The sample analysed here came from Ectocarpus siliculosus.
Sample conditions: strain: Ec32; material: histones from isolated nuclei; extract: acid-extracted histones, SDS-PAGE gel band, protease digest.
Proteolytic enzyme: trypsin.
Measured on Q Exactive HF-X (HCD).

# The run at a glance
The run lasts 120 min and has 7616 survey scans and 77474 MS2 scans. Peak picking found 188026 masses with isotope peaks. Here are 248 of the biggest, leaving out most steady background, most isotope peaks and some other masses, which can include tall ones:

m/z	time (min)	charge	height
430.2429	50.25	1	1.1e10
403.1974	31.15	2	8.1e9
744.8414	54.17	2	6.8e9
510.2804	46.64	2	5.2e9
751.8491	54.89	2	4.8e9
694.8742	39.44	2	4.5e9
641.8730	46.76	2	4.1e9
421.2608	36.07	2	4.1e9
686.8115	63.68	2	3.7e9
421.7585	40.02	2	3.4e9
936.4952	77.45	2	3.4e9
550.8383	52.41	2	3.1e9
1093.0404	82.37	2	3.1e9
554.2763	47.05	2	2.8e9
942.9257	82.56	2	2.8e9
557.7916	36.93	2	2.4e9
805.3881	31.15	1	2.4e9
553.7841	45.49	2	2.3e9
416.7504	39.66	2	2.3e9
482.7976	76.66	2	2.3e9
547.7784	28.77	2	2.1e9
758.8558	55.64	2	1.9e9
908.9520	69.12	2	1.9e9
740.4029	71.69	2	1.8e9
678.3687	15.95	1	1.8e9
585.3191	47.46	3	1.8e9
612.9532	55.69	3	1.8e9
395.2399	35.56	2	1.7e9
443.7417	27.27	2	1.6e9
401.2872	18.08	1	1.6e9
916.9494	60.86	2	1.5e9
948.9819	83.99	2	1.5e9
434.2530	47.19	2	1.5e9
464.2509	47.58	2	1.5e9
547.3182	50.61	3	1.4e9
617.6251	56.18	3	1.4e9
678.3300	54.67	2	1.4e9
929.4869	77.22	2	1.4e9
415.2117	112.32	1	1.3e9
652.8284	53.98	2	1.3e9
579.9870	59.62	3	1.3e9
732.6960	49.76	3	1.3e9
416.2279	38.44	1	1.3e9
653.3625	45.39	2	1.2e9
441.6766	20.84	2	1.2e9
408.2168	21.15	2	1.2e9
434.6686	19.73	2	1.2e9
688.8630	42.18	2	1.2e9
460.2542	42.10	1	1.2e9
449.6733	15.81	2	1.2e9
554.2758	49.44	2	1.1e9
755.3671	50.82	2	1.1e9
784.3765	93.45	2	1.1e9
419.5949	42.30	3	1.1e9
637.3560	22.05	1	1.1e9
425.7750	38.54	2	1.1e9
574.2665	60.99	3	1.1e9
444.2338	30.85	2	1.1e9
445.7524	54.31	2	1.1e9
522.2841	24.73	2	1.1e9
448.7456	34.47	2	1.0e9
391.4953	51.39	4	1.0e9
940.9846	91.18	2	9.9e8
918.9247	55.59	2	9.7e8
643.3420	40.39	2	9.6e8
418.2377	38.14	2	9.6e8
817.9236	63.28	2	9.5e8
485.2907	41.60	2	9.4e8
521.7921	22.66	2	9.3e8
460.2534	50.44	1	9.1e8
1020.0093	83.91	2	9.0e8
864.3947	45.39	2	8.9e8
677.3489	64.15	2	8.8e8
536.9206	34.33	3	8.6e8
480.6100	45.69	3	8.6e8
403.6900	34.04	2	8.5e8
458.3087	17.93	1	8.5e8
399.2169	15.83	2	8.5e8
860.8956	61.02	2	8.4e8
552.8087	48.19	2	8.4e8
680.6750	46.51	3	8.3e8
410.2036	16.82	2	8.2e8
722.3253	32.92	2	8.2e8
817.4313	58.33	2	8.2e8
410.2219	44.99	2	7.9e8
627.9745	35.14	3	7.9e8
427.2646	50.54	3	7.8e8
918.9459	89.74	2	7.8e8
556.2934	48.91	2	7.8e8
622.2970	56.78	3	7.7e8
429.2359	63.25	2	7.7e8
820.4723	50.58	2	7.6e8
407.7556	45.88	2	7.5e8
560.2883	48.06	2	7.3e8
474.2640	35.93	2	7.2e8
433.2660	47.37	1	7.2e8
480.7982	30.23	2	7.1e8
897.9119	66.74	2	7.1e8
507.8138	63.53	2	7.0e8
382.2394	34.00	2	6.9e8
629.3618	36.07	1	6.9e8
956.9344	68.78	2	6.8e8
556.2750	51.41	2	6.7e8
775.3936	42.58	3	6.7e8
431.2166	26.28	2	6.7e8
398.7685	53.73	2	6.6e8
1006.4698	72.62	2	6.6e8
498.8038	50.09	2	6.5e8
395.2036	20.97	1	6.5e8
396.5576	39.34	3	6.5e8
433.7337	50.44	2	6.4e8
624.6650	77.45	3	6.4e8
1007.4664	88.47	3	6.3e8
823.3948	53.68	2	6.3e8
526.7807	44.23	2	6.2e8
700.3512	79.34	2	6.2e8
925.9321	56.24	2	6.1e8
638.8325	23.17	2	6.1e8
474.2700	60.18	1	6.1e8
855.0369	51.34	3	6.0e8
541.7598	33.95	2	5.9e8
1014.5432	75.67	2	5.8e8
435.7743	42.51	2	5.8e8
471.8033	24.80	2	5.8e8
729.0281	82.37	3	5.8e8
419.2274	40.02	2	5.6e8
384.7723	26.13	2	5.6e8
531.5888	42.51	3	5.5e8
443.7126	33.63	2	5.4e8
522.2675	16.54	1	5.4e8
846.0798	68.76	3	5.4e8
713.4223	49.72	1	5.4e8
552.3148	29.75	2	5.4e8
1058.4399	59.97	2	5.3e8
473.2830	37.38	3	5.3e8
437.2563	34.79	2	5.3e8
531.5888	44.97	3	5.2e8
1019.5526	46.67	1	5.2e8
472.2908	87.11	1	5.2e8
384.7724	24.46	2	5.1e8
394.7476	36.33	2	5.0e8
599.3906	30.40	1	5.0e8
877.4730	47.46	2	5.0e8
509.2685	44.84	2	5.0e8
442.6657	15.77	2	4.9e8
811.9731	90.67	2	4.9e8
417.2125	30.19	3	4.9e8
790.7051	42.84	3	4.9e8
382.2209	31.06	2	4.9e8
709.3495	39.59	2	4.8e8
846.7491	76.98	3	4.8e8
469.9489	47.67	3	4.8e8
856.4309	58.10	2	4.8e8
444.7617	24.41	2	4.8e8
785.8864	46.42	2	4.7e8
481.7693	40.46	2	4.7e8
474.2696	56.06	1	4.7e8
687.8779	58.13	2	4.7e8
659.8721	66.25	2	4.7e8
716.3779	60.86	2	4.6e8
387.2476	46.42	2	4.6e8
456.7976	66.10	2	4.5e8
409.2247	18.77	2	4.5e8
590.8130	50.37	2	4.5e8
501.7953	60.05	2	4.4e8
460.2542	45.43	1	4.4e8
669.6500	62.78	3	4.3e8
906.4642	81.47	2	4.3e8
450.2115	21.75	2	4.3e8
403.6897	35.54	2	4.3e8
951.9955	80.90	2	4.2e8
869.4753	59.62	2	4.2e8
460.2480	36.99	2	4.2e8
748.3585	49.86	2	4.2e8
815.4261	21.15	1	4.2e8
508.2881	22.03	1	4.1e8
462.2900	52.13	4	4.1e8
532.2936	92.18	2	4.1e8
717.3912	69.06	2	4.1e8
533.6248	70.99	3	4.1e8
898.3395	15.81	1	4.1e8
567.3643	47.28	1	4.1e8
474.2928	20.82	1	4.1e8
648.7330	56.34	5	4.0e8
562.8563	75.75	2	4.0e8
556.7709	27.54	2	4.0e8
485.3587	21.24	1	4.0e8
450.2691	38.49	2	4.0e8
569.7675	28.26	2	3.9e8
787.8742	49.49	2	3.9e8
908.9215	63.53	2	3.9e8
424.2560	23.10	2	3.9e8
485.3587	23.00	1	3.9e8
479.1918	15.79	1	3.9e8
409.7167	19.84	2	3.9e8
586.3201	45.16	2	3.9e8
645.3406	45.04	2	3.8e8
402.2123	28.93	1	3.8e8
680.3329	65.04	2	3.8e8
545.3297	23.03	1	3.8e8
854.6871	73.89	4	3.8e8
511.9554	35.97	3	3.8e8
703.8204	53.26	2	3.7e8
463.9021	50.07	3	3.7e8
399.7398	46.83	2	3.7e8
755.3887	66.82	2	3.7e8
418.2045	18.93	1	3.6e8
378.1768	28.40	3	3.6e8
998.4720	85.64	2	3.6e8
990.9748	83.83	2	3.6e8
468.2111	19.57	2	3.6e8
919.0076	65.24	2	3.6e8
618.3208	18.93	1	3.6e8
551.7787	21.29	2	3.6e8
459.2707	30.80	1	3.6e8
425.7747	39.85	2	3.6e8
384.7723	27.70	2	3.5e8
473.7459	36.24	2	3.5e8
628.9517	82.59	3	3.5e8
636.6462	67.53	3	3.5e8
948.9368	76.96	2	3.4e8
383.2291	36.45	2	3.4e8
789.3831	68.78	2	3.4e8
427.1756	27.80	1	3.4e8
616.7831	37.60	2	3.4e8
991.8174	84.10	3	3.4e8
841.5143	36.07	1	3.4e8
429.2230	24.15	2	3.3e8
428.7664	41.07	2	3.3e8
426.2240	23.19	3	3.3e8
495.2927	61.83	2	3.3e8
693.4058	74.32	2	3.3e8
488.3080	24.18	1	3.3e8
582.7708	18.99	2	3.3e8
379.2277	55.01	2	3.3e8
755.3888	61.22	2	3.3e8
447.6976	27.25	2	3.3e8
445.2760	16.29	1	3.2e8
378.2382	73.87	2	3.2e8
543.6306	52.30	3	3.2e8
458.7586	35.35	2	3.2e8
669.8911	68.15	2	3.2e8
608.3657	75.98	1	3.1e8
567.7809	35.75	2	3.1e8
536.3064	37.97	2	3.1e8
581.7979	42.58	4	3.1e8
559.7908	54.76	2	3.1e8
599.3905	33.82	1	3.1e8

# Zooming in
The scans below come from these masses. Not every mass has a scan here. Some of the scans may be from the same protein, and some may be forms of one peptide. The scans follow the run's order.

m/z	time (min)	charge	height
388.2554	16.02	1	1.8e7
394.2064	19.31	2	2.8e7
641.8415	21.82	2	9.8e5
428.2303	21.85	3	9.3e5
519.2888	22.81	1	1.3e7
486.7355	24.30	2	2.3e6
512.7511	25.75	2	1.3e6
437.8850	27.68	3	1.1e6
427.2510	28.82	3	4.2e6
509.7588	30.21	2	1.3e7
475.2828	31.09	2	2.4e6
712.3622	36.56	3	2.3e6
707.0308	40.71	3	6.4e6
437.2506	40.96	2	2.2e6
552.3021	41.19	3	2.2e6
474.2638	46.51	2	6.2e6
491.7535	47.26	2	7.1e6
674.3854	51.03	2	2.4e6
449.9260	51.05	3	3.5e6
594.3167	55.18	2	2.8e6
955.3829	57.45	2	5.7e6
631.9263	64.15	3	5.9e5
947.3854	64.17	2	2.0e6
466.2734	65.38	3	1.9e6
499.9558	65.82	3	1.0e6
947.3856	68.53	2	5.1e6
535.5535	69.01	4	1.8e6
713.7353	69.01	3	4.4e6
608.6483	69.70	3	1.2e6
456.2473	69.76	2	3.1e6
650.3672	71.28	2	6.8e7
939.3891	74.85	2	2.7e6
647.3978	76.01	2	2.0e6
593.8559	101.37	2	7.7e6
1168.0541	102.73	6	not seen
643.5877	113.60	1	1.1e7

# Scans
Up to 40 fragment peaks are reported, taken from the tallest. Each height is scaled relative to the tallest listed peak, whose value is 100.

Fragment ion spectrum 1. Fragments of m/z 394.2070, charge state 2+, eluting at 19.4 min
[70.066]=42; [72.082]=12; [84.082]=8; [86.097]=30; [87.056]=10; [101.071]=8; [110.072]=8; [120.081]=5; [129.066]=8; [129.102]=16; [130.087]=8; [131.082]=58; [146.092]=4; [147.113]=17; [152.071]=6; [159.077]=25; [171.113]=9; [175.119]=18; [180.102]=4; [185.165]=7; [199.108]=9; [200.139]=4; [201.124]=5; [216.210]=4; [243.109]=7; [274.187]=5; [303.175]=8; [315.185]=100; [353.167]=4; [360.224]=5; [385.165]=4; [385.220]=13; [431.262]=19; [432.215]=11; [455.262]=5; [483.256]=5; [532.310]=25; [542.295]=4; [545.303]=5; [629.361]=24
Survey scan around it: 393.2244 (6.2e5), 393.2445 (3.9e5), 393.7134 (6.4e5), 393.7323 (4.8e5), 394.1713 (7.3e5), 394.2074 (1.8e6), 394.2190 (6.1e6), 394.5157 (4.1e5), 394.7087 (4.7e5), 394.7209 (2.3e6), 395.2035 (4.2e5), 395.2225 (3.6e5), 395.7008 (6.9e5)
Peak labels:
mz,ion
86.097,immonium L/I
175.119,y1
432.215,y4
87.056,immonium N
101.071,a2
303.175,y3
129.066,b2
243.109,b3
545.303,y5
Interpretation: AGNIEGAR
Match confidence: 80%
Runners-up: none

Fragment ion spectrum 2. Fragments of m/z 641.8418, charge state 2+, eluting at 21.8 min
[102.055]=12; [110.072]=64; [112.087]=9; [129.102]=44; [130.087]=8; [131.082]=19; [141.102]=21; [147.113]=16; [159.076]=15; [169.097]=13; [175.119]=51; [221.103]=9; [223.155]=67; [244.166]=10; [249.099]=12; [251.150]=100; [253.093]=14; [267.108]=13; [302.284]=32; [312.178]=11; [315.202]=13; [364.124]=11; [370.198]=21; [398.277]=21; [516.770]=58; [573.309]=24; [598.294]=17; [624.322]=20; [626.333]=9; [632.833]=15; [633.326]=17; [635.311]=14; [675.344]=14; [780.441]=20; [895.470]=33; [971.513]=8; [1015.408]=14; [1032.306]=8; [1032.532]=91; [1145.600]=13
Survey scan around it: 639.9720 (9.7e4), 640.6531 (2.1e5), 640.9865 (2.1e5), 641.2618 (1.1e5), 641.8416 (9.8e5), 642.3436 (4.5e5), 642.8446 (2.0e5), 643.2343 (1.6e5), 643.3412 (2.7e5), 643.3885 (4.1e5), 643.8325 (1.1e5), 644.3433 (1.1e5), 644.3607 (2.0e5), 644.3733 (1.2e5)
Peak labels:
mz,ion
251.150,b2
1032.532,y8
223.155,a2
110.072,immonium H
516.770,y8^2
175.119,y1
895.470,y7
573.309,y9^2
370.198,b3-H2O
780.441,y6
633.326,parent-NH3^2
632.833,parent-H2O^2
253.093,internal HD
1145.600,y9
312.178,y2
112.087,immonium R-NH3
971.513,b8
Interpretation: HLHDQNIIHR
Match confidence: 99%
Runners-up: none

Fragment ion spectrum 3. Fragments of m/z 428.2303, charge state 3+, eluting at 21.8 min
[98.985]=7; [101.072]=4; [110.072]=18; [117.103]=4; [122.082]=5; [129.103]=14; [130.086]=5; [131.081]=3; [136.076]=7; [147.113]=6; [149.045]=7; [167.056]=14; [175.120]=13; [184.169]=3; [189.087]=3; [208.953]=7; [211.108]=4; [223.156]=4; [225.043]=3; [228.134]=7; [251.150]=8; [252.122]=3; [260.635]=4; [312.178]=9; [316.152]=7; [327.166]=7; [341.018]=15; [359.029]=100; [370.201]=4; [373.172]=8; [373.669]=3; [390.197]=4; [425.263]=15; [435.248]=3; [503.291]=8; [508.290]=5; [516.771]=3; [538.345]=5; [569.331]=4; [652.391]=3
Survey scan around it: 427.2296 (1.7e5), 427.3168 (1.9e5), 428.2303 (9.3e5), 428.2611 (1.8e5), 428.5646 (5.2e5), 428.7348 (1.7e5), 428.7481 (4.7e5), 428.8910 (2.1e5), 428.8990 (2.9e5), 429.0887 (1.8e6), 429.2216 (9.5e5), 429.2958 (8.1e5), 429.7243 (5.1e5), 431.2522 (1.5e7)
The same neutral mass as scan 2, at another charge and at about the same time. Shared peaks include scan 2's b2, y1, y2 and y8^2.
Peak labels:
mz,ion
110.072,immonium H
425.263,y3
175.120,y1
312.178,y2
251.150,b2
373.172,b6^2
316.152,b5^2
538.345,y4
223.156,a2
370.201,b3-H2O
101.072,immonium Q
252.122,b4^2
652.391,y5
516.771,y8^2
Interpretation: HLHDQNIIHR
Match confidence: 99%
Runners-up: none

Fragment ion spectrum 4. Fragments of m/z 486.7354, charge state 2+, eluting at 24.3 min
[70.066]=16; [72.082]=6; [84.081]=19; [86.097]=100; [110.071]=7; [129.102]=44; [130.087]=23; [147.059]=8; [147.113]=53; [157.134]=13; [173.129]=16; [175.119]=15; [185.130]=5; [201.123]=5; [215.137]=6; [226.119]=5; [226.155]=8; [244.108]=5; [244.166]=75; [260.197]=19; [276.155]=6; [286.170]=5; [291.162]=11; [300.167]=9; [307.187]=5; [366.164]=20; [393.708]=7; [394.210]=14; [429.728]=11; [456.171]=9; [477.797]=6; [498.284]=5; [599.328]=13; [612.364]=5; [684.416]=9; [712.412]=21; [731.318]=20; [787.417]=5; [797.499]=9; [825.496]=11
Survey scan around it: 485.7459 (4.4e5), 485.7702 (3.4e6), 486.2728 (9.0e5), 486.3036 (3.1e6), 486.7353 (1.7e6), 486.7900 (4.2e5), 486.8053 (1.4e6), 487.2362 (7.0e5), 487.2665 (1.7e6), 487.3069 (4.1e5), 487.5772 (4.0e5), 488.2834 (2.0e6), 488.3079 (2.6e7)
Peak labels:
mz,ion
86.097,immonium L/I
147.113,y1
129.102,y1-H2O
130.087,y1-NH3
366.164,y6^2
731.318,y6
84.081,immonium K-NH3
70.066,immonium P
456.171,internal PQDD
276.155,y2
Interpretation: AGLPQDDEK
Match confidence: 90%
Runners-up: none

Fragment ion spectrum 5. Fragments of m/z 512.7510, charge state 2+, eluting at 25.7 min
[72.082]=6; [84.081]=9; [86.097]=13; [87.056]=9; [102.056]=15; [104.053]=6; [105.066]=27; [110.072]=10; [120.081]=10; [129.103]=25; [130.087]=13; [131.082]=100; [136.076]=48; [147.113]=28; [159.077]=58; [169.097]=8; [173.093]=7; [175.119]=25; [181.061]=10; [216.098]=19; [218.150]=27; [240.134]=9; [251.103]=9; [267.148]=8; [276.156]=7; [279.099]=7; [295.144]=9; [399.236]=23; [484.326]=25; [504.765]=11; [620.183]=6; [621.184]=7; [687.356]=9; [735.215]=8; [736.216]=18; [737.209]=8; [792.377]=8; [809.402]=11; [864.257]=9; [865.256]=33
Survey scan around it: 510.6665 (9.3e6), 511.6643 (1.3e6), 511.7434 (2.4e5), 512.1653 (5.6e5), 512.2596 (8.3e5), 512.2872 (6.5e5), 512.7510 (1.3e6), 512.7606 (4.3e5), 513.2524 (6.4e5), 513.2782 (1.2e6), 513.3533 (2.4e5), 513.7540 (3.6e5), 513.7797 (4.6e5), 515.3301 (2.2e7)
Peak labels:
mz,ion
131.082,a2
159.077,b2
136.076,immonium Y
147.113,y1
129.103,y1-H2O
102.056,immonium E
86.097,immonium L/I
130.087,y1-NH3
84.081,immonium K-NH3
276.156,y2
Interpretation: GTEGQYLEK
Match confidence: 40%
Runners-up: none

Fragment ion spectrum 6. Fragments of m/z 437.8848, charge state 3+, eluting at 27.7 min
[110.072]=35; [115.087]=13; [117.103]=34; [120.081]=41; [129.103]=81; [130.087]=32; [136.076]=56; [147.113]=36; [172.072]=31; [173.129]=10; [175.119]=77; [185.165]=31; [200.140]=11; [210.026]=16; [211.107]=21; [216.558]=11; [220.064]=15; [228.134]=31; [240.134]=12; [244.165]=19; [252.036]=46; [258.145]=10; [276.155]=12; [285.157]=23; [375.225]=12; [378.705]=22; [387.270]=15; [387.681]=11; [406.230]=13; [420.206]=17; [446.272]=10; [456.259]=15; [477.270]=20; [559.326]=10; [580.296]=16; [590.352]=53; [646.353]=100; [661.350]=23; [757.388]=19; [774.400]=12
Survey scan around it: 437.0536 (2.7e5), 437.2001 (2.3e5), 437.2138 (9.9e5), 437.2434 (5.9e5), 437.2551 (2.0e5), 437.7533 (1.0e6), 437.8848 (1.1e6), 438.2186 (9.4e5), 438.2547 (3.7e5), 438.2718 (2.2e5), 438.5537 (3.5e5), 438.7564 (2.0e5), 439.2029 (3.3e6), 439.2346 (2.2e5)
Peak labels:
mz,ion
129.103,y1-H2O
136.076,immonium Y
120.081,immonium F
147.113,y1
110.072,immonium H
130.087,y1-NH3
276.155,y2
375.225,y3
258.145,y2-H2O
Interpretation: KDHFYM(+15.99)VVEK
Match confidence: 75%
Runners-up: none

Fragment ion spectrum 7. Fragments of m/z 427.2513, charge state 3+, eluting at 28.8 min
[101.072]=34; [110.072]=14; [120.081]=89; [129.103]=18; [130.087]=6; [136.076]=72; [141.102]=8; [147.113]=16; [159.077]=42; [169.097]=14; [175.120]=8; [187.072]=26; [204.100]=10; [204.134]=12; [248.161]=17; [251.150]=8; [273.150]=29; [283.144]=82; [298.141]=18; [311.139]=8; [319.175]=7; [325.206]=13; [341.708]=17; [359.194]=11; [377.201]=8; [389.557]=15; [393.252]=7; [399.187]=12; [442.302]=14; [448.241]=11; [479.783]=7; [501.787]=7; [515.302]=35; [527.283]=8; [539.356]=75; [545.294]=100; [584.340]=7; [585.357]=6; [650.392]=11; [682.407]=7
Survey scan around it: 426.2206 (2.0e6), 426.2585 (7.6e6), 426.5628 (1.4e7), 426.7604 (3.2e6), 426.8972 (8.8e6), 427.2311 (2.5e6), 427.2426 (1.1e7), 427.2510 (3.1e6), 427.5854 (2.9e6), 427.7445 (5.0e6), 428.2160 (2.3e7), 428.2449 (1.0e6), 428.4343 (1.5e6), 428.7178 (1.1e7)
Peak labels: nothing assigned
Interpretation: unidentified

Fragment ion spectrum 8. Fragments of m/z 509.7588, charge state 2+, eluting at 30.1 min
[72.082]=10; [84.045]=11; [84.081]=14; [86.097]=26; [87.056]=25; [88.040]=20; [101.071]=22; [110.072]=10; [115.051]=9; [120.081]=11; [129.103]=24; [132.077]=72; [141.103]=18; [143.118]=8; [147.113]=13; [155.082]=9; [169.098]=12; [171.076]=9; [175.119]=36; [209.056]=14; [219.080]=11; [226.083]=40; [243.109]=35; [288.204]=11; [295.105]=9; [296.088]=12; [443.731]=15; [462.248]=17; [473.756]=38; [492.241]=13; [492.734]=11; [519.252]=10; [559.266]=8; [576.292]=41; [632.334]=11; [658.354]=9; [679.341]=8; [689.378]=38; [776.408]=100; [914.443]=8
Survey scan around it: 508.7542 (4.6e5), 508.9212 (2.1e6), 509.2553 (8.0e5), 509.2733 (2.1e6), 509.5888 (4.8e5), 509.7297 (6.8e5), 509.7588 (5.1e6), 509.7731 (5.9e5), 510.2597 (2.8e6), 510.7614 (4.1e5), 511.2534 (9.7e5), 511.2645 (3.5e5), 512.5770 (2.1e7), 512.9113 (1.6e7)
Peak labels:
mz,ion
776.408,y6
576.292,y4
226.083,b2-NH3
689.378,y5
175.119,y1
243.109,b2
86.097,immonium L/I
87.056,a1
101.071,immonium Q
462.248,y3
443.731,y7-H2O^2
84.045,immonium Q-NH3
288.204,y2
559.266,y4-NH3
Interpretation: NQSLNC(+71.04)LR
Match confidence: 90%
Runners-up: none

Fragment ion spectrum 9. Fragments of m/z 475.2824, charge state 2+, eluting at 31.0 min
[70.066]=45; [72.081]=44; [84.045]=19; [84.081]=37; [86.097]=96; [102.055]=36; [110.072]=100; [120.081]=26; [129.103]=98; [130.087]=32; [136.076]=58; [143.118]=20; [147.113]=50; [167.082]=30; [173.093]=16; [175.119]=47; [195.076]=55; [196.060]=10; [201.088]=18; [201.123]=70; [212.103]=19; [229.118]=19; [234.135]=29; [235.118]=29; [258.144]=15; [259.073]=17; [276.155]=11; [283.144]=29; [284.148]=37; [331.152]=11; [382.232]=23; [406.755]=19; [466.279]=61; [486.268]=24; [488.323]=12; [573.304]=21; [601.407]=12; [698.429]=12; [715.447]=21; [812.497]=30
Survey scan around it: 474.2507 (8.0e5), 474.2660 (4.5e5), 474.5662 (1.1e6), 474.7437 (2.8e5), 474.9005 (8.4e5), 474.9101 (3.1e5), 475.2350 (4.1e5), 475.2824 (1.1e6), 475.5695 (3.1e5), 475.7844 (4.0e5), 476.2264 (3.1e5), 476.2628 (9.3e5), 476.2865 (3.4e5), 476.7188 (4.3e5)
Peak labels:
mz,ion
110.072,immonium H
86.097,immonium L/I
466.279,parent-H2O^2
175.119,y1
70.066,immonium P
72.081,immonium V
812.497,y7
235.118,b2
715.447,y6
406.755,y7^2
601.407,y5
698.429,y6-NH3
488.323,y4
331.152,b3-H2O
Interpretation: HPNIVTLR
Match confidence: 99%
Runners-up: none

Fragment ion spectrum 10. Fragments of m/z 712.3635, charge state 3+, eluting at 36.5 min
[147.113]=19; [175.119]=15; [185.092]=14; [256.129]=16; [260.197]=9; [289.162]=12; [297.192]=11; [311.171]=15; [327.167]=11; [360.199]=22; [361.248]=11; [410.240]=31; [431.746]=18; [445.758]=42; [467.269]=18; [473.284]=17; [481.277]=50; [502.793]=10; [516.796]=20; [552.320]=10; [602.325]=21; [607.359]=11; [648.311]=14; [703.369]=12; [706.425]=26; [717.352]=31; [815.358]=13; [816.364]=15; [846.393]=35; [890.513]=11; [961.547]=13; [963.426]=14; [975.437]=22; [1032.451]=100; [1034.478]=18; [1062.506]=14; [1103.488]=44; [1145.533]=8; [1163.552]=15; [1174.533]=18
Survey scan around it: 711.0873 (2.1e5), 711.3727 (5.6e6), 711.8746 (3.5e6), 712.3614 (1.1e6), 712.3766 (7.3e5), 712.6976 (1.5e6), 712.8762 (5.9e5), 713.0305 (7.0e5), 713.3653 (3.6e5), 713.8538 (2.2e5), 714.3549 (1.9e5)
Peak labels:
mz,ion
1032.451,y9
481.277,b11^2
1103.488,y10
445.758,b10^2
846.393,y7
717.352,y6
410.240,b9^2
706.425,b8
360.199,y3
975.437,y8
602.325,y5
516.796,b12^2
1174.533,y11
473.284,y4
256.129,internal AAP(+15.99)
175.119,y1
311.171,internal PAAA
185.092,internal AP(+15.99)
961.547,b11
289.162,y2
890.513,b10
297.192,internal PAK
327.167,internal AAAP(+15.99)
552.320,b13^2
Interpretation: VPAKPAAAP(+15.99)AAAAGEEDELANR
Match confidence: 85%
Runners-up: none

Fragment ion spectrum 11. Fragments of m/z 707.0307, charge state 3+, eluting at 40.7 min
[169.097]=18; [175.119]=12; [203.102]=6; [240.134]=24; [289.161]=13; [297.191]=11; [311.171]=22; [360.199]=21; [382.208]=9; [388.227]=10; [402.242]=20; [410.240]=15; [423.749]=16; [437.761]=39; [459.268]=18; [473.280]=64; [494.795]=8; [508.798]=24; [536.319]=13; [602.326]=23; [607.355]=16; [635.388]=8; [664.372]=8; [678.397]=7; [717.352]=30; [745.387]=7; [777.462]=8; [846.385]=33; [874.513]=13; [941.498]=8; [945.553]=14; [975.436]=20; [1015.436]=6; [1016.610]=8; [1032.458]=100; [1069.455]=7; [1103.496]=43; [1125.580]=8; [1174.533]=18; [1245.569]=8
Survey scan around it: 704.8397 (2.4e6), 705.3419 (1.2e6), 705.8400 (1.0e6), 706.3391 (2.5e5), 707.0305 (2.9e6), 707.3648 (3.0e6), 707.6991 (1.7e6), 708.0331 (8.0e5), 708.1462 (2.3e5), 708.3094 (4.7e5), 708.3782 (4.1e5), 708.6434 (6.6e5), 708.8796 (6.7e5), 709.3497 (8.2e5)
Relative to scan 10, this peptide measures about 16.00 Da lighter. Recurring here: that scan's y3, y4, y5, y6, y8, y9, y10 and y11. Moved by the same mass, divided by the ion's charge: scan 10's b9^2 to 402.242, b10 to 874.513, b10^2 to 437.761, b11 to 945.553, b12^2 to 508.798.
Peak labels:
mz,ion
1032.458,y9
473.280,y4
1103.496,y10
437.761,b10^2
717.352,y6
240.134,internal PAA
508.798,b12^2
602.326,y5
311.171,internal PAAA
360.199,y3
975.436,y8
402.242,b9^2
1174.533,y11
169.097,internal PA
945.553,b11
536.319,internal PAKPAA
874.513,b10
289.161,y2
175.119,y1
297.191,internal PAK
382.208,internal PAAAA
1245.569,y12
635.388,b7
1015.436,y9-NH3
Interpretation: VPAKPAAAPAAAAGEEDELANR
Match confidence: 99%
Runners-up: none

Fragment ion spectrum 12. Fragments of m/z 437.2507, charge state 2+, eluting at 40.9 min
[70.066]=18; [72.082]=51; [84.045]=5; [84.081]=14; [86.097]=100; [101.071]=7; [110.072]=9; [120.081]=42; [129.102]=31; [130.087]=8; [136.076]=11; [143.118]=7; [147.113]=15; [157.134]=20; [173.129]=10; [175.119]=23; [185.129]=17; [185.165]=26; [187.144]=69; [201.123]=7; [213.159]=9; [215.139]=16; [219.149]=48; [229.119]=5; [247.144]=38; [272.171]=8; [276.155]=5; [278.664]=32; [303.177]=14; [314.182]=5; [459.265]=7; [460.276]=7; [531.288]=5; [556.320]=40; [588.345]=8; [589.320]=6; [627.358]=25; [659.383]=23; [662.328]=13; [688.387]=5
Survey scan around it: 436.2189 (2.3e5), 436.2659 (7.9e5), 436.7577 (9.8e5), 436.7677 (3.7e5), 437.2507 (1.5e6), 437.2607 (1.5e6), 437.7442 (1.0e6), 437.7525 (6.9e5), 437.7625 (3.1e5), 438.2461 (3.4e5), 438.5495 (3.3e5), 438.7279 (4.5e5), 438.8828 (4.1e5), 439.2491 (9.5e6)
Peak labels:
mz,ion
86.097,immonium L/I
72.082,immonium V
219.149,a2
120.081,immonium F
556.320,y5
247.144,b2
278.664,y5^2
627.358,y6
175.119,y1
70.066,immonium P
459.265,y4
314.182,y6^2
Interpretation: VFAPGNLR
Match confidence: 98%
Runners-up: none

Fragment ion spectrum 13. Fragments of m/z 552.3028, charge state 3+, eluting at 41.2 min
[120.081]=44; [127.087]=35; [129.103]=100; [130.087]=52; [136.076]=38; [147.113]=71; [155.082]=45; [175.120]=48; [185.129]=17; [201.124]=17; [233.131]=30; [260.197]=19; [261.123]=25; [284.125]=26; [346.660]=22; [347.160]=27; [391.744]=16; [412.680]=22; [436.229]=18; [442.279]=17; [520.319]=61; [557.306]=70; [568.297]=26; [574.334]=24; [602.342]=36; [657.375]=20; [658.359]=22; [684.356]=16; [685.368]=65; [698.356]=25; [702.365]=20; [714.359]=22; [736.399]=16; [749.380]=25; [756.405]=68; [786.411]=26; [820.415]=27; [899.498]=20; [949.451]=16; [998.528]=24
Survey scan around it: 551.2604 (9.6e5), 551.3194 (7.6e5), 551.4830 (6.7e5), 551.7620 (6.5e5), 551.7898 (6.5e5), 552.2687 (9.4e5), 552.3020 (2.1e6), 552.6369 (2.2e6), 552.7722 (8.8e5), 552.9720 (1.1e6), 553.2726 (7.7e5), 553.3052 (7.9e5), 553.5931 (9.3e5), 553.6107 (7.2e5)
Peak labels:
mz,ion
129.103,y1-H2O
147.113,y1
557.306,b5
756.405,b7
685.368,b6
520.319,y4
130.087,y1-NH3
136.076,immonium Y
127.087,b2-NH3^2
233.131,internal PY-CO
568.297,b10^2
786.411,y6
261.123,internal PY
698.356,b12^2
998.528,b9
899.498,y7
657.375,y5
260.197,y2
442.279,b4
185.129,internal AL
684.356,y12-H2O^2
Interpretation: RLTADQALEHPYLK
Match confidence: 99%
Runners-up: none

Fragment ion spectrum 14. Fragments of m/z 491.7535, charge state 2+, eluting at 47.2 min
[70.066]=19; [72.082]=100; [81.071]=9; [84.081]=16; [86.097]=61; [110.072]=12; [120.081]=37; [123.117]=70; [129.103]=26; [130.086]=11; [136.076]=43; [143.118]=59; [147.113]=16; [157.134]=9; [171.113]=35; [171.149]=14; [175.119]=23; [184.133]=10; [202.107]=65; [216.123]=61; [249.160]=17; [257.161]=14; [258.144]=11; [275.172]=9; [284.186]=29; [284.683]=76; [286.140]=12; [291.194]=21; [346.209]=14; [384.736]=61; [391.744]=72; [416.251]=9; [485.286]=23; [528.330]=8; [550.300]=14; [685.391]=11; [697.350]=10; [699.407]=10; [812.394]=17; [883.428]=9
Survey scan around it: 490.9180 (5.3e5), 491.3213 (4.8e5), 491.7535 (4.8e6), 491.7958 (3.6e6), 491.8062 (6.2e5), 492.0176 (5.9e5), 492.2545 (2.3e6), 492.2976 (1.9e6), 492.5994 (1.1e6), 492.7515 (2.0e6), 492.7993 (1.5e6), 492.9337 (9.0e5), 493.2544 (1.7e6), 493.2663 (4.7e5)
Peak labels:
mz,ion
72.082,immonium V
143.118,a2
120.081,immonium F
171.113,b2
129.103,y1-H2O
812.394,y7
147.113,y1
84.081,immonium K-NH3
346.209,y3
550.300,y5
257.161,y2-H2O
286.140,b3
130.086,y1-NH3
258.144,a3
883.428,y8
275.172,y2
Interpretation: VADFGFAQK
Match confidence: 99%
Runners-up: none

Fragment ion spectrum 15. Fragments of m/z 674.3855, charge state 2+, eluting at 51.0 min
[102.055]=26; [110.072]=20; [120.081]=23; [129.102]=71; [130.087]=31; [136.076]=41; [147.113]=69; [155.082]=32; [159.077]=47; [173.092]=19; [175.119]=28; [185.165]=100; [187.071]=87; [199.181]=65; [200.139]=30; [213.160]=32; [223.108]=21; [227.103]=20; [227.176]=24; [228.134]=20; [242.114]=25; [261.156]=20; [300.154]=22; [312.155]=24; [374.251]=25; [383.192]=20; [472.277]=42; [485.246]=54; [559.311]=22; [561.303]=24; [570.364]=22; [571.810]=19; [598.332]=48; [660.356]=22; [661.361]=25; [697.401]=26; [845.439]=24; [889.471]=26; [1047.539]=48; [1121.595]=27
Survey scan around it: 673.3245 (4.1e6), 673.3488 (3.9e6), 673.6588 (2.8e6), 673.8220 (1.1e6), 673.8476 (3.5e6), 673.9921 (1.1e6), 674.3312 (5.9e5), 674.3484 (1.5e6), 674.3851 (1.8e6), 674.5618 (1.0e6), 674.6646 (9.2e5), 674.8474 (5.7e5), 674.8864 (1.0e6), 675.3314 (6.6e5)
Peak labels:
mz,ion
129.102,y1-H2O
147.113,y1
199.181,a2
1047.539,y9-NH3
130.087,y1-NH3
1121.595,y10
102.055,immonium E
561.303,y10^2
227.176,b2
300.154,internal LGE
570.364,y5
110.072,immonium H
Interpretation: LLGELDHPNIVK
Match confidence: 90%
Runners-up: none

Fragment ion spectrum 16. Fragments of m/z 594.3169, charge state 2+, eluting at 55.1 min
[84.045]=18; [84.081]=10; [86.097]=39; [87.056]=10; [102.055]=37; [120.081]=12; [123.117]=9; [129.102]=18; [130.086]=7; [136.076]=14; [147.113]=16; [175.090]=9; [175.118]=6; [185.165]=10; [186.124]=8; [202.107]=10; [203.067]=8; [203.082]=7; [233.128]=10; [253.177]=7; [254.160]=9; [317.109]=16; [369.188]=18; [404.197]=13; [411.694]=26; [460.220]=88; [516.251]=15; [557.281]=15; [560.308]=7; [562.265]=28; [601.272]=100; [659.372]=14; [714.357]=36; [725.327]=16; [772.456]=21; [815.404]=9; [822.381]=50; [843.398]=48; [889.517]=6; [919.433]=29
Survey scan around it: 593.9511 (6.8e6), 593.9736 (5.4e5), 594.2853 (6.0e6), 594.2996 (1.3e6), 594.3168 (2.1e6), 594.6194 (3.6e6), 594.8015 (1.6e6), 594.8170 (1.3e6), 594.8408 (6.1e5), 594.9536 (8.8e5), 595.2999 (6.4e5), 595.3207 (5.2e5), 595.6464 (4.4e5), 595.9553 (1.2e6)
Peak labels:
mz,ion
86.097,immonium L/I
102.055,immonium E
772.456,y7
129.102,y1-H2O
84.045,immonium E-H2O
317.109,b3
147.113,y1
659.372,y6
87.056,immonium N
84.081,immonium K-NH3
203.067,b2
186.124,y2-H2O
560.308,y5
130.086,y1-NH3
Interpretation: SDNVLVNLEGK
Match confidence: 99%
Runners-up: none

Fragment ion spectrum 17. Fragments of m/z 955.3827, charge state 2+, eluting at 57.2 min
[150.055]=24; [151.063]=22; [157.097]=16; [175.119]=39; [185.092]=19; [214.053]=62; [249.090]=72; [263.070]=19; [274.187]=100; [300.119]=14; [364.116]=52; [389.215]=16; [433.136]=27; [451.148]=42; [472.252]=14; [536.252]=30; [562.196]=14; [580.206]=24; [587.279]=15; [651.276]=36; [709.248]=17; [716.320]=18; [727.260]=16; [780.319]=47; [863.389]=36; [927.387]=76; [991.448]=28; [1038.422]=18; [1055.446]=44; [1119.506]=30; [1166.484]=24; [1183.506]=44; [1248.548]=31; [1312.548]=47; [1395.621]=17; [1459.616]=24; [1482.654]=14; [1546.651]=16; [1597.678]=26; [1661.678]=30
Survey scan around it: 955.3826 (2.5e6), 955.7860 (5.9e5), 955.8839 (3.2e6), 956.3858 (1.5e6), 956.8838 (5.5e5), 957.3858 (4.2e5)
Peak labels:
mz,ion
274.187,y2
927.387,y7
249.090,b2
364.116,b3
1312.548,y10
780.319,y6
1055.446,y8
1183.506,y9
451.148,b4
175.119,y1
651.276,y5
863.389,y7-CH4SO
1248.548,y10-CH4SO
536.252,y4
1661.678,y13
1119.506,y9-CH4SO
991.448,y8-CH4SO
433.136,b4-H2O
1597.678,y13-CH4SO
1166.484,y9-NH3
1459.616,y11
580.206,b5-H2O
185.092,b2-CH4SO
263.070,internal M(+15.99)D
716.320,y6-CH4SO
1038.422,y8-NH3
709.248,b6-H2O
1395.621,y11-CH4SO
389.215,y3
727.260,b6
1546.651,y12
587.279,y5-CH4SO
472.252,y4-CH4SO
300.119,b3-CH4SO
1482.654,y12-CH4SO
Interpretation: TM(+15.99)DSFEQQFEDM(+15.99)DVR
Match confidence: 99%
Runners-up: none

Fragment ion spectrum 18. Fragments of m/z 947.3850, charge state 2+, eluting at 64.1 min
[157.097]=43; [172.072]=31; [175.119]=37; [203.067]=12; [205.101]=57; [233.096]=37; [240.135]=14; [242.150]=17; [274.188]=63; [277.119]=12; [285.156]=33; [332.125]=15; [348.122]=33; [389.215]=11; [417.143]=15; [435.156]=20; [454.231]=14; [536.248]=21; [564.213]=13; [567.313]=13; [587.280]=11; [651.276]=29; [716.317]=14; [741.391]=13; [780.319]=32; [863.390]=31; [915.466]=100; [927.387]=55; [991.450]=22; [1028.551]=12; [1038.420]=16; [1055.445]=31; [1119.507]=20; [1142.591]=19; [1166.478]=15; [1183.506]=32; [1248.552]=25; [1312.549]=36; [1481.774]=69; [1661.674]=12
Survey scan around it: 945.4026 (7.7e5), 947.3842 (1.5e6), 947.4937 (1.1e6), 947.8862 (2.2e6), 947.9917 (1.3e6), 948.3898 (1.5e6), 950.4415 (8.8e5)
Compared with scan 17, the neutral mass is about 16.00 Da lighter. Shared peaks include scan 17's y4, y5, y6, y7, y8, y9, y10 and y13. Shifted by that mass: that scan's b2 to 233.096, b3 to 348.122, b4 to 435.156.
Peak labels:
mz,ion
274.188,y2
205.101,a2
927.387,y7
233.096,b2
175.119,y1
1312.549,y10
348.122,b3
1183.506,y9
780.319,y6
1055.445,y8
863.390,y7-CH4SO
651.276,y5
1248.552,y10-CH4SO
991.450,y8-CH4SO
536.248,y4
1119.507,y9-CH4SO
435.156,b4
1038.420,y8-NH3
417.143,b4-H2O
1166.478,y9-NH3
716.317,y6-CH4SO
564.213,b5-H2O
277.119,internal FE
203.067,internal DS
1661.674,y13
587.280,y5-CH4SO
389.215,y3
Interpretation: TMDSFEQQFEDM(+15.99)DVR
Match confidence: 99%
Runners-up: none

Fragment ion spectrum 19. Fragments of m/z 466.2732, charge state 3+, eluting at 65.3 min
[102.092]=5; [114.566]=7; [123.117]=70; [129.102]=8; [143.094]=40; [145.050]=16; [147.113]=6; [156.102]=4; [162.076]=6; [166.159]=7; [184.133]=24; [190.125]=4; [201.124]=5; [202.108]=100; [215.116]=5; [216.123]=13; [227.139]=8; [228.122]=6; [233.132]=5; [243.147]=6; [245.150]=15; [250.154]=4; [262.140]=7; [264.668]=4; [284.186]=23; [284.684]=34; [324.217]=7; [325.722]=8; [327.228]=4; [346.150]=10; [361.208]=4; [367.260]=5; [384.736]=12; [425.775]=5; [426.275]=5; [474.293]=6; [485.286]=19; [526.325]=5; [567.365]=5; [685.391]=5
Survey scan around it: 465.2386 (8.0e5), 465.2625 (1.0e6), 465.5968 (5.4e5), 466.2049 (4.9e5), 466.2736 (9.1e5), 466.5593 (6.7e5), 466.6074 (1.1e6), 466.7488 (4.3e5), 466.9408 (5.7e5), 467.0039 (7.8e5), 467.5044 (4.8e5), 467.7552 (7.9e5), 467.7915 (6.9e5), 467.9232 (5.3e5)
Peak labels:
mz,ion
129.102,y1-H2O
262.140,y2
147.113,y1
474.293,y4
201.124,a2
361.208,y3
Interpretation: DLKPENLLLVDK
Match confidence: 75%
Runners-up: none

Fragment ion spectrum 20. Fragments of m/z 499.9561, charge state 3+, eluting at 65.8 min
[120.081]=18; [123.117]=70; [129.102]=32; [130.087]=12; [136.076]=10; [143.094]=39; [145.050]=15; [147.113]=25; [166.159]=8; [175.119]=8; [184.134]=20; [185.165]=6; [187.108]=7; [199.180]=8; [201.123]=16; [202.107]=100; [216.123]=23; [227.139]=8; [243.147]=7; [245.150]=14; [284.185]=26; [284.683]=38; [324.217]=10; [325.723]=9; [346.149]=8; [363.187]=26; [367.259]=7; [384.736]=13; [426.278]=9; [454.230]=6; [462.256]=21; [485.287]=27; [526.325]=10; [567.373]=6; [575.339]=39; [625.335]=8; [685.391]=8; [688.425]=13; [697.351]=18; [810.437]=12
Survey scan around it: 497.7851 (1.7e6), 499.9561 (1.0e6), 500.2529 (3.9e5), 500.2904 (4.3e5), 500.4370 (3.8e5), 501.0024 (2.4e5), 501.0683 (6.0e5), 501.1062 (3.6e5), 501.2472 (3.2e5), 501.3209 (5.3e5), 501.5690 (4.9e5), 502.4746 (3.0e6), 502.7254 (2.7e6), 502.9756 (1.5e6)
Peak labels:
mz,ion
575.339,y5
129.102,y1-H2O
363.187,y3
147.113,y1
462.256,y4
697.351,b6
201.123,a2
688.425,y6
130.087,y1-NH3
810.437,b7
454.230,internal PENL
Interpretation: DLKPENLLLVSEK
Match confidence: 99%
Runners-up: none

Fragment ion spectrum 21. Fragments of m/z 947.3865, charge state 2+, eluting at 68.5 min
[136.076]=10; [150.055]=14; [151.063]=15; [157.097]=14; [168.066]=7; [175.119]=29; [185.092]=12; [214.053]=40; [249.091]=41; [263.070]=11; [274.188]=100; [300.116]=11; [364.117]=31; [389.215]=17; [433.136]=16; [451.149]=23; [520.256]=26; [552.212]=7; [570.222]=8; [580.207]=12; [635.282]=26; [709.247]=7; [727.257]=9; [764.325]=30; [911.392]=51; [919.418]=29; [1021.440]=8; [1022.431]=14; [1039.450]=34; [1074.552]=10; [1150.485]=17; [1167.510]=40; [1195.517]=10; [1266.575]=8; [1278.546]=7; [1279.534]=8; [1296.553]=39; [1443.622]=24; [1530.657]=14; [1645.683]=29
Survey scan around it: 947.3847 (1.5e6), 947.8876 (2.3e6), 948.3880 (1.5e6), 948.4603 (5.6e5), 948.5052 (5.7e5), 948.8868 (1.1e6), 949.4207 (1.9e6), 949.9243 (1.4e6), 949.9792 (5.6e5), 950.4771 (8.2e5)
Same precursor as scan 18, but 4 min later. A modification may sit on another residue here, which would move the fragments between the two sites. Shared peaks include scan 18's y1, y2 and y3.
Peak labels:
mz,ion
274.188,y2
911.392,y7
249.091,b2
1167.510,y9
1296.553,y10
1039.450,y8
364.117,b3
764.325,y6
1645.683,y13
175.119,y1
635.282,y5
520.256,y4
1443.622,y11
451.149,b4
389.215,y3
1150.485,y9-NH3
433.136,b4-H2O
1022.431,y8-NH3
1530.657,y12
185.092,b2-CH4SO
580.207,b5-H2O
300.116,b3-CH4SO
263.070,internal M(+15.99)D
727.257,b6
1279.534,y10-NH3
1021.440,y8-H2O
709.247,b6-H2O
1278.546,y10-H2O
Interpretation: TM(+15.99)DSFEQQFEDMDVR
Match confidence: 99%
Runners-up: none

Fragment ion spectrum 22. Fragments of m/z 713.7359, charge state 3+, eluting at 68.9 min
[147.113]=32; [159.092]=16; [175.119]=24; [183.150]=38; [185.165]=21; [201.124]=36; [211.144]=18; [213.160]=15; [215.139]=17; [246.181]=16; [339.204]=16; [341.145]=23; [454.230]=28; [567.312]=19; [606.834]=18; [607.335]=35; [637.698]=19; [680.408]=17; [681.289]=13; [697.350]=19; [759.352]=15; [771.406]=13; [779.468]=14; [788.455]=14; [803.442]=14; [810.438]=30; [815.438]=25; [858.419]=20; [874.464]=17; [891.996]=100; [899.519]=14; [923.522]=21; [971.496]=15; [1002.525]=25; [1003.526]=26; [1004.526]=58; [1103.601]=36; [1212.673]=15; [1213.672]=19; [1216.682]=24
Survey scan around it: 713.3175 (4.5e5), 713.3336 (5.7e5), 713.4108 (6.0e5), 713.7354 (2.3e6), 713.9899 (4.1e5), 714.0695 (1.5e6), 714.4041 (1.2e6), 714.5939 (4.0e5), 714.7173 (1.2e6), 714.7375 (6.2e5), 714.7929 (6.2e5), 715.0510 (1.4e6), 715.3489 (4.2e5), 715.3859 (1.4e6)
Relative to scan 20, this peptide measures about 641.34 Da heavier. Shared peaks include that scan's b6, b7 and y1. Shifted by that mass: that scan's y3 to 1004.526 (y9 here), y4 to 1103.601 (y10 here), y5 to 1216.682 (y11 here).
Peak labels:
mz,ion
891.996,y16^2
1004.526,y9
1103.601,y10
201.124,a2
147.113,y1
810.438,b7
454.230,internal PENL
1216.682,y11
341.145,internal PEN
923.522,b8
185.165,internal LV-CO
567.312,internal PENLL
697.350,b6
637.698,y17^3
339.204,b3-H2O
246.181,y2
213.160,internal LV
788.455,y7
Interpretation: DLKPENLLLVSEKDDALVK
Match confidence: 99%
Runners-up: none

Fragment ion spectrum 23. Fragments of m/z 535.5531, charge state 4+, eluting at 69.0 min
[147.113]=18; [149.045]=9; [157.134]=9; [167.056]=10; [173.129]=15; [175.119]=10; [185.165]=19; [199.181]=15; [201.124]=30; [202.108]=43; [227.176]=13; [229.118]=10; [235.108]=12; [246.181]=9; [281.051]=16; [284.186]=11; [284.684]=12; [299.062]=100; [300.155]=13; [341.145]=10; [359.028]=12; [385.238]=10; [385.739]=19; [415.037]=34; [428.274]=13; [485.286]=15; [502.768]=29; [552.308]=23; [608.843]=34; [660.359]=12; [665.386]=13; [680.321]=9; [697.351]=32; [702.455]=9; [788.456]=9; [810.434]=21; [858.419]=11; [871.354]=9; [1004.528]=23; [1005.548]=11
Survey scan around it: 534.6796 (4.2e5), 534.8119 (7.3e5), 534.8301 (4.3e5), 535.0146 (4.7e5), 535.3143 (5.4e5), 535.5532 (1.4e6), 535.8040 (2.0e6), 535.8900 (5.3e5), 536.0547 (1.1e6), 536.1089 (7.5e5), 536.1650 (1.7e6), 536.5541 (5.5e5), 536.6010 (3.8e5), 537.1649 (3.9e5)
Same neutral mass as scan 22, at another charge and at about the same time. The peaks in common include that scan's b6, b7, y1, y2, y7 and y9.
Peak labels:
mz,ion
608.843,y11^2
697.351,b6
201.124,a2
502.768,y9^2
552.308,y10^2
1004.528,y9
810.434,b7
147.113,y1
665.386,y12^2
300.155,internal DAL
660.359,y6
341.145,internal PEN
229.118,b2
788.456,y7
246.181,y2
680.321,b6-NH3
Interpretation: DLKPENLLLVSEKDDALVK
Match confidence: 99%
Runners-up: none

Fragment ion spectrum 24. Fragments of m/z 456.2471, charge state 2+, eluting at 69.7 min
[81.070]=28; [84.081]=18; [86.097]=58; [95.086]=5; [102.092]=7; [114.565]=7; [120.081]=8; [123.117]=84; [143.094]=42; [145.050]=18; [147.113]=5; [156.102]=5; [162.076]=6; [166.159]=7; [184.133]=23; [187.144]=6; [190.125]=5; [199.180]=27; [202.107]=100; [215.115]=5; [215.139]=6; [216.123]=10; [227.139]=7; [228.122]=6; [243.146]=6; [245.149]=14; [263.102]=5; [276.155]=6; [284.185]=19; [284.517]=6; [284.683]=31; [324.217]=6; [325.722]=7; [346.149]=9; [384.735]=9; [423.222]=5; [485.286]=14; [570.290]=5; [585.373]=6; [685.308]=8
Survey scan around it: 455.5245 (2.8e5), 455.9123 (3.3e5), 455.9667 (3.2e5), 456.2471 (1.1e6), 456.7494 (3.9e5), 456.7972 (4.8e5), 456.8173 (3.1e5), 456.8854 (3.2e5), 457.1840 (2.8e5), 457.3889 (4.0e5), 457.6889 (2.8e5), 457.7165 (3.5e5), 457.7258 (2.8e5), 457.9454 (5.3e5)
Peak labels:
mz,ion
86.097,immonium L/I
199.180,a2
84.081,immonium K-NH3
120.081,immonium F
685.308,y5
276.155,y2
147.113,y1
423.222,y3
570.290,y4
Interpretation: LLDFFEK
Match confidence: 99%
Runners-up: none

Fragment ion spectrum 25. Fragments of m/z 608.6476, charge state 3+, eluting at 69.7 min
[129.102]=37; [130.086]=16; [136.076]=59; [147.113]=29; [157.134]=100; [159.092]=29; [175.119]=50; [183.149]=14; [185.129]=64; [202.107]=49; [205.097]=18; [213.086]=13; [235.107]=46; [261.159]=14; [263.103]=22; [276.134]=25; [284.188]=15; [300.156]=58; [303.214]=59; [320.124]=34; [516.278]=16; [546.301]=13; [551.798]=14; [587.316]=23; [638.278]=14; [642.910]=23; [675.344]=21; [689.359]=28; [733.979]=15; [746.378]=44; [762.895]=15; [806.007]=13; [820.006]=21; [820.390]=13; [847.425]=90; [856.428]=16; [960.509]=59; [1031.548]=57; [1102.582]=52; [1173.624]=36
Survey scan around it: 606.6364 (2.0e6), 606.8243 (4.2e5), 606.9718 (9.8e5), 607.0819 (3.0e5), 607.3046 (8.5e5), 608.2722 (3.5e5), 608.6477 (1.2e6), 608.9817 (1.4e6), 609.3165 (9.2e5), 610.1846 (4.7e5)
Peak labels:
mz,ion
157.134,a2
847.425,y7
185.129,b2
303.214,y2
960.509,y8
300.156,b3
1031.548,y9
1102.582,y10
175.119,y1
235.107,internal DF-CO
746.378,y6
1173.624,y11
320.124,internal DFG
689.359,y13^2
276.134,internal GFA
587.316,y11^2
263.103,internal DF
675.344,y5
205.097,internal FG
516.278,y9^2
762.895,y14^2
551.798,y10^2
546.301,y4
Interpretation: LADFGFAAALTAEQDKR
Match confidence: 99%
Runners-up: none

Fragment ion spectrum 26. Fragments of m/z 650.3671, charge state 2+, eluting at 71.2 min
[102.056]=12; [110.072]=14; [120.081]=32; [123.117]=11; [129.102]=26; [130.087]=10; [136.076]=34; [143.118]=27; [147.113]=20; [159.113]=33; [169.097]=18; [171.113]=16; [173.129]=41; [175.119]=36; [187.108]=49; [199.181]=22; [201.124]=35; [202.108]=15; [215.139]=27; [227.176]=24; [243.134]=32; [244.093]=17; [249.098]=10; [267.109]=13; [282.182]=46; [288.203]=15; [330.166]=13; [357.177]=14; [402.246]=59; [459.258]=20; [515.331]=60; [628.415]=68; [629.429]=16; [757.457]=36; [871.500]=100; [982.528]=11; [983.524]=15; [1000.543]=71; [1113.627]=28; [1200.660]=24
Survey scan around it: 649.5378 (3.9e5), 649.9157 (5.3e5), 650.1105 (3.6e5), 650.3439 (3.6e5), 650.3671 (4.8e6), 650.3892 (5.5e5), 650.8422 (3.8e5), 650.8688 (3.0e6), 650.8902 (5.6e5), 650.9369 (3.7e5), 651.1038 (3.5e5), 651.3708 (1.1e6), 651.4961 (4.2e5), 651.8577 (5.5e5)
Peak labels:
mz,ion
871.500,y7
1000.543,y8
628.415,y5
515.331,y4
402.246,y3
187.108,b2
282.182,b3-H2O
173.129,internal SL-CO
175.119,y1
757.457,y6
201.124,internal SL
159.113,a2
243.134,internal LE
1113.627,y9
215.139,internal LE-CO
227.176,internal LI
1200.660,y10
199.181,internal LI-CO
169.097,b2-H2O
244.093,internal EN
288.203,y2
983.524,y8-NH3
357.177,internal LEN
330.166,internal SLE
102.056,immonium E
982.528,y8-H2O
Interpretation: VSLENELINLR
Match confidence: 99%
Runners-up: none

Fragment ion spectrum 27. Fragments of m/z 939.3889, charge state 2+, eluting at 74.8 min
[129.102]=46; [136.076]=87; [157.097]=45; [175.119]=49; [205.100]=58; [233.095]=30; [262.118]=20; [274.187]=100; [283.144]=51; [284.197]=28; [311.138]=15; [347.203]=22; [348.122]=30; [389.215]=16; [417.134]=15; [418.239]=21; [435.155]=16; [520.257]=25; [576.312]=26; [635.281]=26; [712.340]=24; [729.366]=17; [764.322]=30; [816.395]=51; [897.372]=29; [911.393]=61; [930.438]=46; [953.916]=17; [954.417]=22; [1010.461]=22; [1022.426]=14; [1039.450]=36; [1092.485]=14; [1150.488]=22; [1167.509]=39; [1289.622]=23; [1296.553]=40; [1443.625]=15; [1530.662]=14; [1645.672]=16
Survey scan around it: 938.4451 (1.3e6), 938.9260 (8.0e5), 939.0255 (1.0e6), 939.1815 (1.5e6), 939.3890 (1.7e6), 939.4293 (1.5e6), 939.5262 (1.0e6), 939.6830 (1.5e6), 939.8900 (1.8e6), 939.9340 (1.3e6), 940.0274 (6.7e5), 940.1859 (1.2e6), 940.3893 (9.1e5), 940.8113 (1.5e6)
Against scan 18, the neutral mass is about 15.99 Da lighter. The peaks in common include scan 18's b2, b3, b4, y1, y2 and y3. Shifted by that mass: that scan's y4 to 520.257, y5 to 635.281, y6 to 764.322, y7 to 911.393, y8 to 1039.450.
Peak labels:
mz,ion
274.187,y2
911.393,y7
205.100,a2
175.119,y1
1296.553,y10
1167.509,y9
1039.450,y8
233.095,b2
348.122,b3
764.322,y6
635.281,y5
520.257,y4
1150.488,y9-NH3
1645.672,y13
389.215,y3
435.155,b4
1443.625,y11
1022.426,y8-NH3
1530.662,y12
Interpretation: TMDSFEQQFEDMDVR
Match confidence: 99%
Runners-up: none

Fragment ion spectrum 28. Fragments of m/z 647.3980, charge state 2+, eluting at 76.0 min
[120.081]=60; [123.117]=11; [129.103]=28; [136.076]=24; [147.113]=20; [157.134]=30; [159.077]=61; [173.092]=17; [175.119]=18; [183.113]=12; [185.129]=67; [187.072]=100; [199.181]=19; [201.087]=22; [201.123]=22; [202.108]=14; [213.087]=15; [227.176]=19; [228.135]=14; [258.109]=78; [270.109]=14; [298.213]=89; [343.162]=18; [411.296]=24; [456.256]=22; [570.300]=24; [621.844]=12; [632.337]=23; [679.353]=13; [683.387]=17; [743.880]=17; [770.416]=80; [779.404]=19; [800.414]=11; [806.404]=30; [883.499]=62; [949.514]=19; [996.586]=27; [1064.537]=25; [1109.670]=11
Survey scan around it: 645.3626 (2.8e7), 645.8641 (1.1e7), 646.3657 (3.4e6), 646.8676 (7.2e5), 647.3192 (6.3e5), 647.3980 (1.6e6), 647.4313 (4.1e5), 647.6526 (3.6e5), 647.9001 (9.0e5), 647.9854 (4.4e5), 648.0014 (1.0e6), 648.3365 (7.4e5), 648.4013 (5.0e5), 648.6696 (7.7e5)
Peak labels:
mz,ion
298.213,b3
770.416,y7
185.129,b2
883.499,y8
157.134,a2
996.586,y9
570.300,y5
411.296,b4
456.256,y4
175.119,y1
683.387,y6
1109.670,y10
Interpretation: ALLLISINPSPR
Match confidence: 99%
Runners-up: none

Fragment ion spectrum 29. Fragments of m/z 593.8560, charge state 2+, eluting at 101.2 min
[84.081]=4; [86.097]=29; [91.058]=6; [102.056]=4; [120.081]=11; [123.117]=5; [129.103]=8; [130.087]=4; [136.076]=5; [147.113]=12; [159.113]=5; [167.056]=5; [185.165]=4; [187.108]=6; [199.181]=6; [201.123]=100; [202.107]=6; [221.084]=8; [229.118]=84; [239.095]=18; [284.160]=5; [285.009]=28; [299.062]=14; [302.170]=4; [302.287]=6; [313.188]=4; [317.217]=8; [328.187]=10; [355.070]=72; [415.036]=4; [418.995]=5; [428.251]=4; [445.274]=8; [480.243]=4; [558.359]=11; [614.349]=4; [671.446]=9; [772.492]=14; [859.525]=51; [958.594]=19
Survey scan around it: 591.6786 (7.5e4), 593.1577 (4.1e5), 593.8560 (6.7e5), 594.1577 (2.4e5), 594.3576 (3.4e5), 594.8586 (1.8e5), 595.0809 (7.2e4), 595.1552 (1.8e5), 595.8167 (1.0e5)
Peak labels:
mz,ion
201.123,a2
229.118,b2
859.525,y8
86.097,immonium L/I
958.594,y9
772.492,y7
147.113,y1
558.359,y5
328.187,b3
671.446,y6
317.217,y3
129.103,y1-H2O
445.274,y4
187.108,internal VS
159.113,internal VS-CO
284.160,internal STL-H2O
130.087,y1-NH3
84.081,immonium K-NH3
428.251,y4-NH3
302.170,internal STL
313.188,internal LQA
Interpretation: DLVSTLLQAVK
Match confidence: 99%
Runners-up: none

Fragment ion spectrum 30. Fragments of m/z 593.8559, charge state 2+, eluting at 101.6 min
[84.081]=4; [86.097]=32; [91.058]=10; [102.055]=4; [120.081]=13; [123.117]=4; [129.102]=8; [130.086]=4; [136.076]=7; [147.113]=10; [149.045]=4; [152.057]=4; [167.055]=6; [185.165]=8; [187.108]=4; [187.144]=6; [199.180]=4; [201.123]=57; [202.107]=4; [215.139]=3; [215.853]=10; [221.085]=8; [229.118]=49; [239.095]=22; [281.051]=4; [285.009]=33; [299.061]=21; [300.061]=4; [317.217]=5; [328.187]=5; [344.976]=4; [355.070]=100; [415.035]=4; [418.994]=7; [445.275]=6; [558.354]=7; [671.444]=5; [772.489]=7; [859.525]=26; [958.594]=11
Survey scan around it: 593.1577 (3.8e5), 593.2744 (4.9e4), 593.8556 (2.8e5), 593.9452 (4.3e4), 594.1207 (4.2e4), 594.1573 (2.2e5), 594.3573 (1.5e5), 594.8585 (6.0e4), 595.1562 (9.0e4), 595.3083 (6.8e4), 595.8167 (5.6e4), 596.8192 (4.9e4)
Same precursor as scan 29 and at about the same time. Recurring here: that scan's y1, y3, y4, y5, y6, y7, y8 and y9.
Peak labels:
mz,ion
201.123,a2
229.118,b2
86.097,immonium L/I
859.525,y8
958.594,y9
147.113,y1
129.102,y1-H2O
558.354,y5
772.489,y7
187.144,internal TL-CO
445.275,y4
671.444,y6
317.217,y3
328.187,b3
84.081,immonium K-NH3
187.108,internal VS
130.086,y1-NH3
215.139,internal TL
Interpretation: DLVSTLLQAVK
Match confidence: 99%
Runners-up: none

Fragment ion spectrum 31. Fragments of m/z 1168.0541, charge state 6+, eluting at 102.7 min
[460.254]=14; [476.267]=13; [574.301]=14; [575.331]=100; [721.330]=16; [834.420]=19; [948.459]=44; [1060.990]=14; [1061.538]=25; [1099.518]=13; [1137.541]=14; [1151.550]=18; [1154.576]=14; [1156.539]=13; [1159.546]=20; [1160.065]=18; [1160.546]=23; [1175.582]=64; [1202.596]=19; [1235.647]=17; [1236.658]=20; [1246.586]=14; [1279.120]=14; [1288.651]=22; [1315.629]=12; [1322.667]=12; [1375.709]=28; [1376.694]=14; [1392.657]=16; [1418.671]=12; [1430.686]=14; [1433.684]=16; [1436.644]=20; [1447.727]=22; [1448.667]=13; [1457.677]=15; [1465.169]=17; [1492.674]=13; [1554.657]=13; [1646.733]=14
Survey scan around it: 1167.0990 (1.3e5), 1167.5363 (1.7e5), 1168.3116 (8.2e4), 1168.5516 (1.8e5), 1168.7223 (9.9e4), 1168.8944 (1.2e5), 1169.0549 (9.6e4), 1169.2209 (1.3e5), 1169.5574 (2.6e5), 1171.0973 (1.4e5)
Peak labels: nothing assigned
Interpretation: unidentified

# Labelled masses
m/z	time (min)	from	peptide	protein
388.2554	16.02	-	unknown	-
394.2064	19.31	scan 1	AGNIEGAR (uncertain)	Uncharacterized protein (D7FUT2), if the peptide is right
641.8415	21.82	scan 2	HLHDQNIIHR	CDPK:5
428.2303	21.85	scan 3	HLHDQNIIHR	CDPK:5
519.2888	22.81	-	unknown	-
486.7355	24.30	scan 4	AGLPQDDEK	CDPK:5
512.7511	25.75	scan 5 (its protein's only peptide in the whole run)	GTEGQYLEK (only a guess)	Uncharacterized protein (D8LF93), if the peptide is right (rests on one peptide)
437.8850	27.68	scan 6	KDHFYM(+15.99)VVEK (uncertain)	CDPK:5, if the peptide is right
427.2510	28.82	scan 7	unknown	-
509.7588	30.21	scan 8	NQSLNC(+71.04)LR	Uncharacterized protein (D7FUT2)
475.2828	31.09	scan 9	HPNIVTLR	non-specific serine/threonine protein kinase (D8LB98)
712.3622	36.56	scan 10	VPAKPAAAP(+15.99)AAAAGEEDELANR	Uncharacterized protein (D7FUT2)
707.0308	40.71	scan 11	VPAKPAAAPAAAAGEEDELANR	Uncharacterized protein (D7FUT2)
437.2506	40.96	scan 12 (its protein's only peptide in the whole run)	VFAPGNLR	SBP (rests on one peptide)
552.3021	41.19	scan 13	RLTADQALEHPYLK	CDPK:5
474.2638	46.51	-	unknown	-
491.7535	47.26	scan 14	VADFGFAQK	CDPK:5
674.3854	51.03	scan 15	LLGELDHPNIVK	CDPK:5
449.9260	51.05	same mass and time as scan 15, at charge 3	LLGELDHPNIVK	CDPK:5
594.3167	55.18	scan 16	SDNVLVNLEGK	non-specific serine/threonine protein kinase (D8LB98)
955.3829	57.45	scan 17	TM(+15.99)DSFEQQFEDM(+15.99)DVR	Uncharacterized protein (D7FUT2)
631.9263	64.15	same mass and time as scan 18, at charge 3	TMDSFEQQFEDM(+15.99)DVR	Uncharacterized protein (D7FUT2)
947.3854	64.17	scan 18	TMDSFEQQFEDM(+15.99)DVR	Uncharacterized protein (D7FUT2)
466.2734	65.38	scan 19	DLKPENLLLVDK (uncertain)	CDPK:5, if the peptide is right
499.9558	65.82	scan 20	DLKPENLLLVSEK	CDPK:5
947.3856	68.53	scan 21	TM(+15.99)DSFEQQFEDMDVR	Uncharacterized protein (D7FUT2)
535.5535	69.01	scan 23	DLKPENLLLVSEKDDALVK	CDPK:5
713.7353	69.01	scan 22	DLKPENLLLVSEKDDALVK	CDPK:5
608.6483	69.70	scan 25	LADFGFAAALTAEQDKR	non-specific serine/threonine protein kinase (D8LB98)
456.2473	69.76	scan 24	LLDFFEK	CDPK:5
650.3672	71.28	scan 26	VSLENELINLR	Uncharacterized protein (D7FUT2)
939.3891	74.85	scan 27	TMDSFEQQFEDMDVR	Uncharacterized protein (D7FUT2)
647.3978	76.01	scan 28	ALLLISINPSPR	non-specific serine/threonine protein kinase (D8LB98)
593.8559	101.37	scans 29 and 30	DLVSTLLQAVK	CDPK:5
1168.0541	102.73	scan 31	unknown	-
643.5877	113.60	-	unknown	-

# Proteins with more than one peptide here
- Scans 2, 3, 4, 13, 14, 15, 20, 22, 23, 24, 29 and 30: 9 peptides of N/a (CDPK:5, D8LE50). These scans cover residues 68-79, 130-139, 364-372, 392-398, 431-441, 452-479 and 575-588 of its 641 residues. Scans 6 and 19 may belong here too.
- Scans 8, 10, 11, 17, 18, 21, 26 and 27: 4 peptides of Uncharacterized protein (Esi_0279_0008, D7FUT2). These scans cover residues 5-15, 63-70, 117-131 and 181-202 of its 208 residues. Scan 1 may belong here too.
- Scans 9, 16, 25 and 28: 4 peptides of non-specific serine/threonine protein kinase (Esi_0000_0326, D8LB98). These scans cover residues 257-264, 326-336, 339-355 and 406-417 of its 477 residues.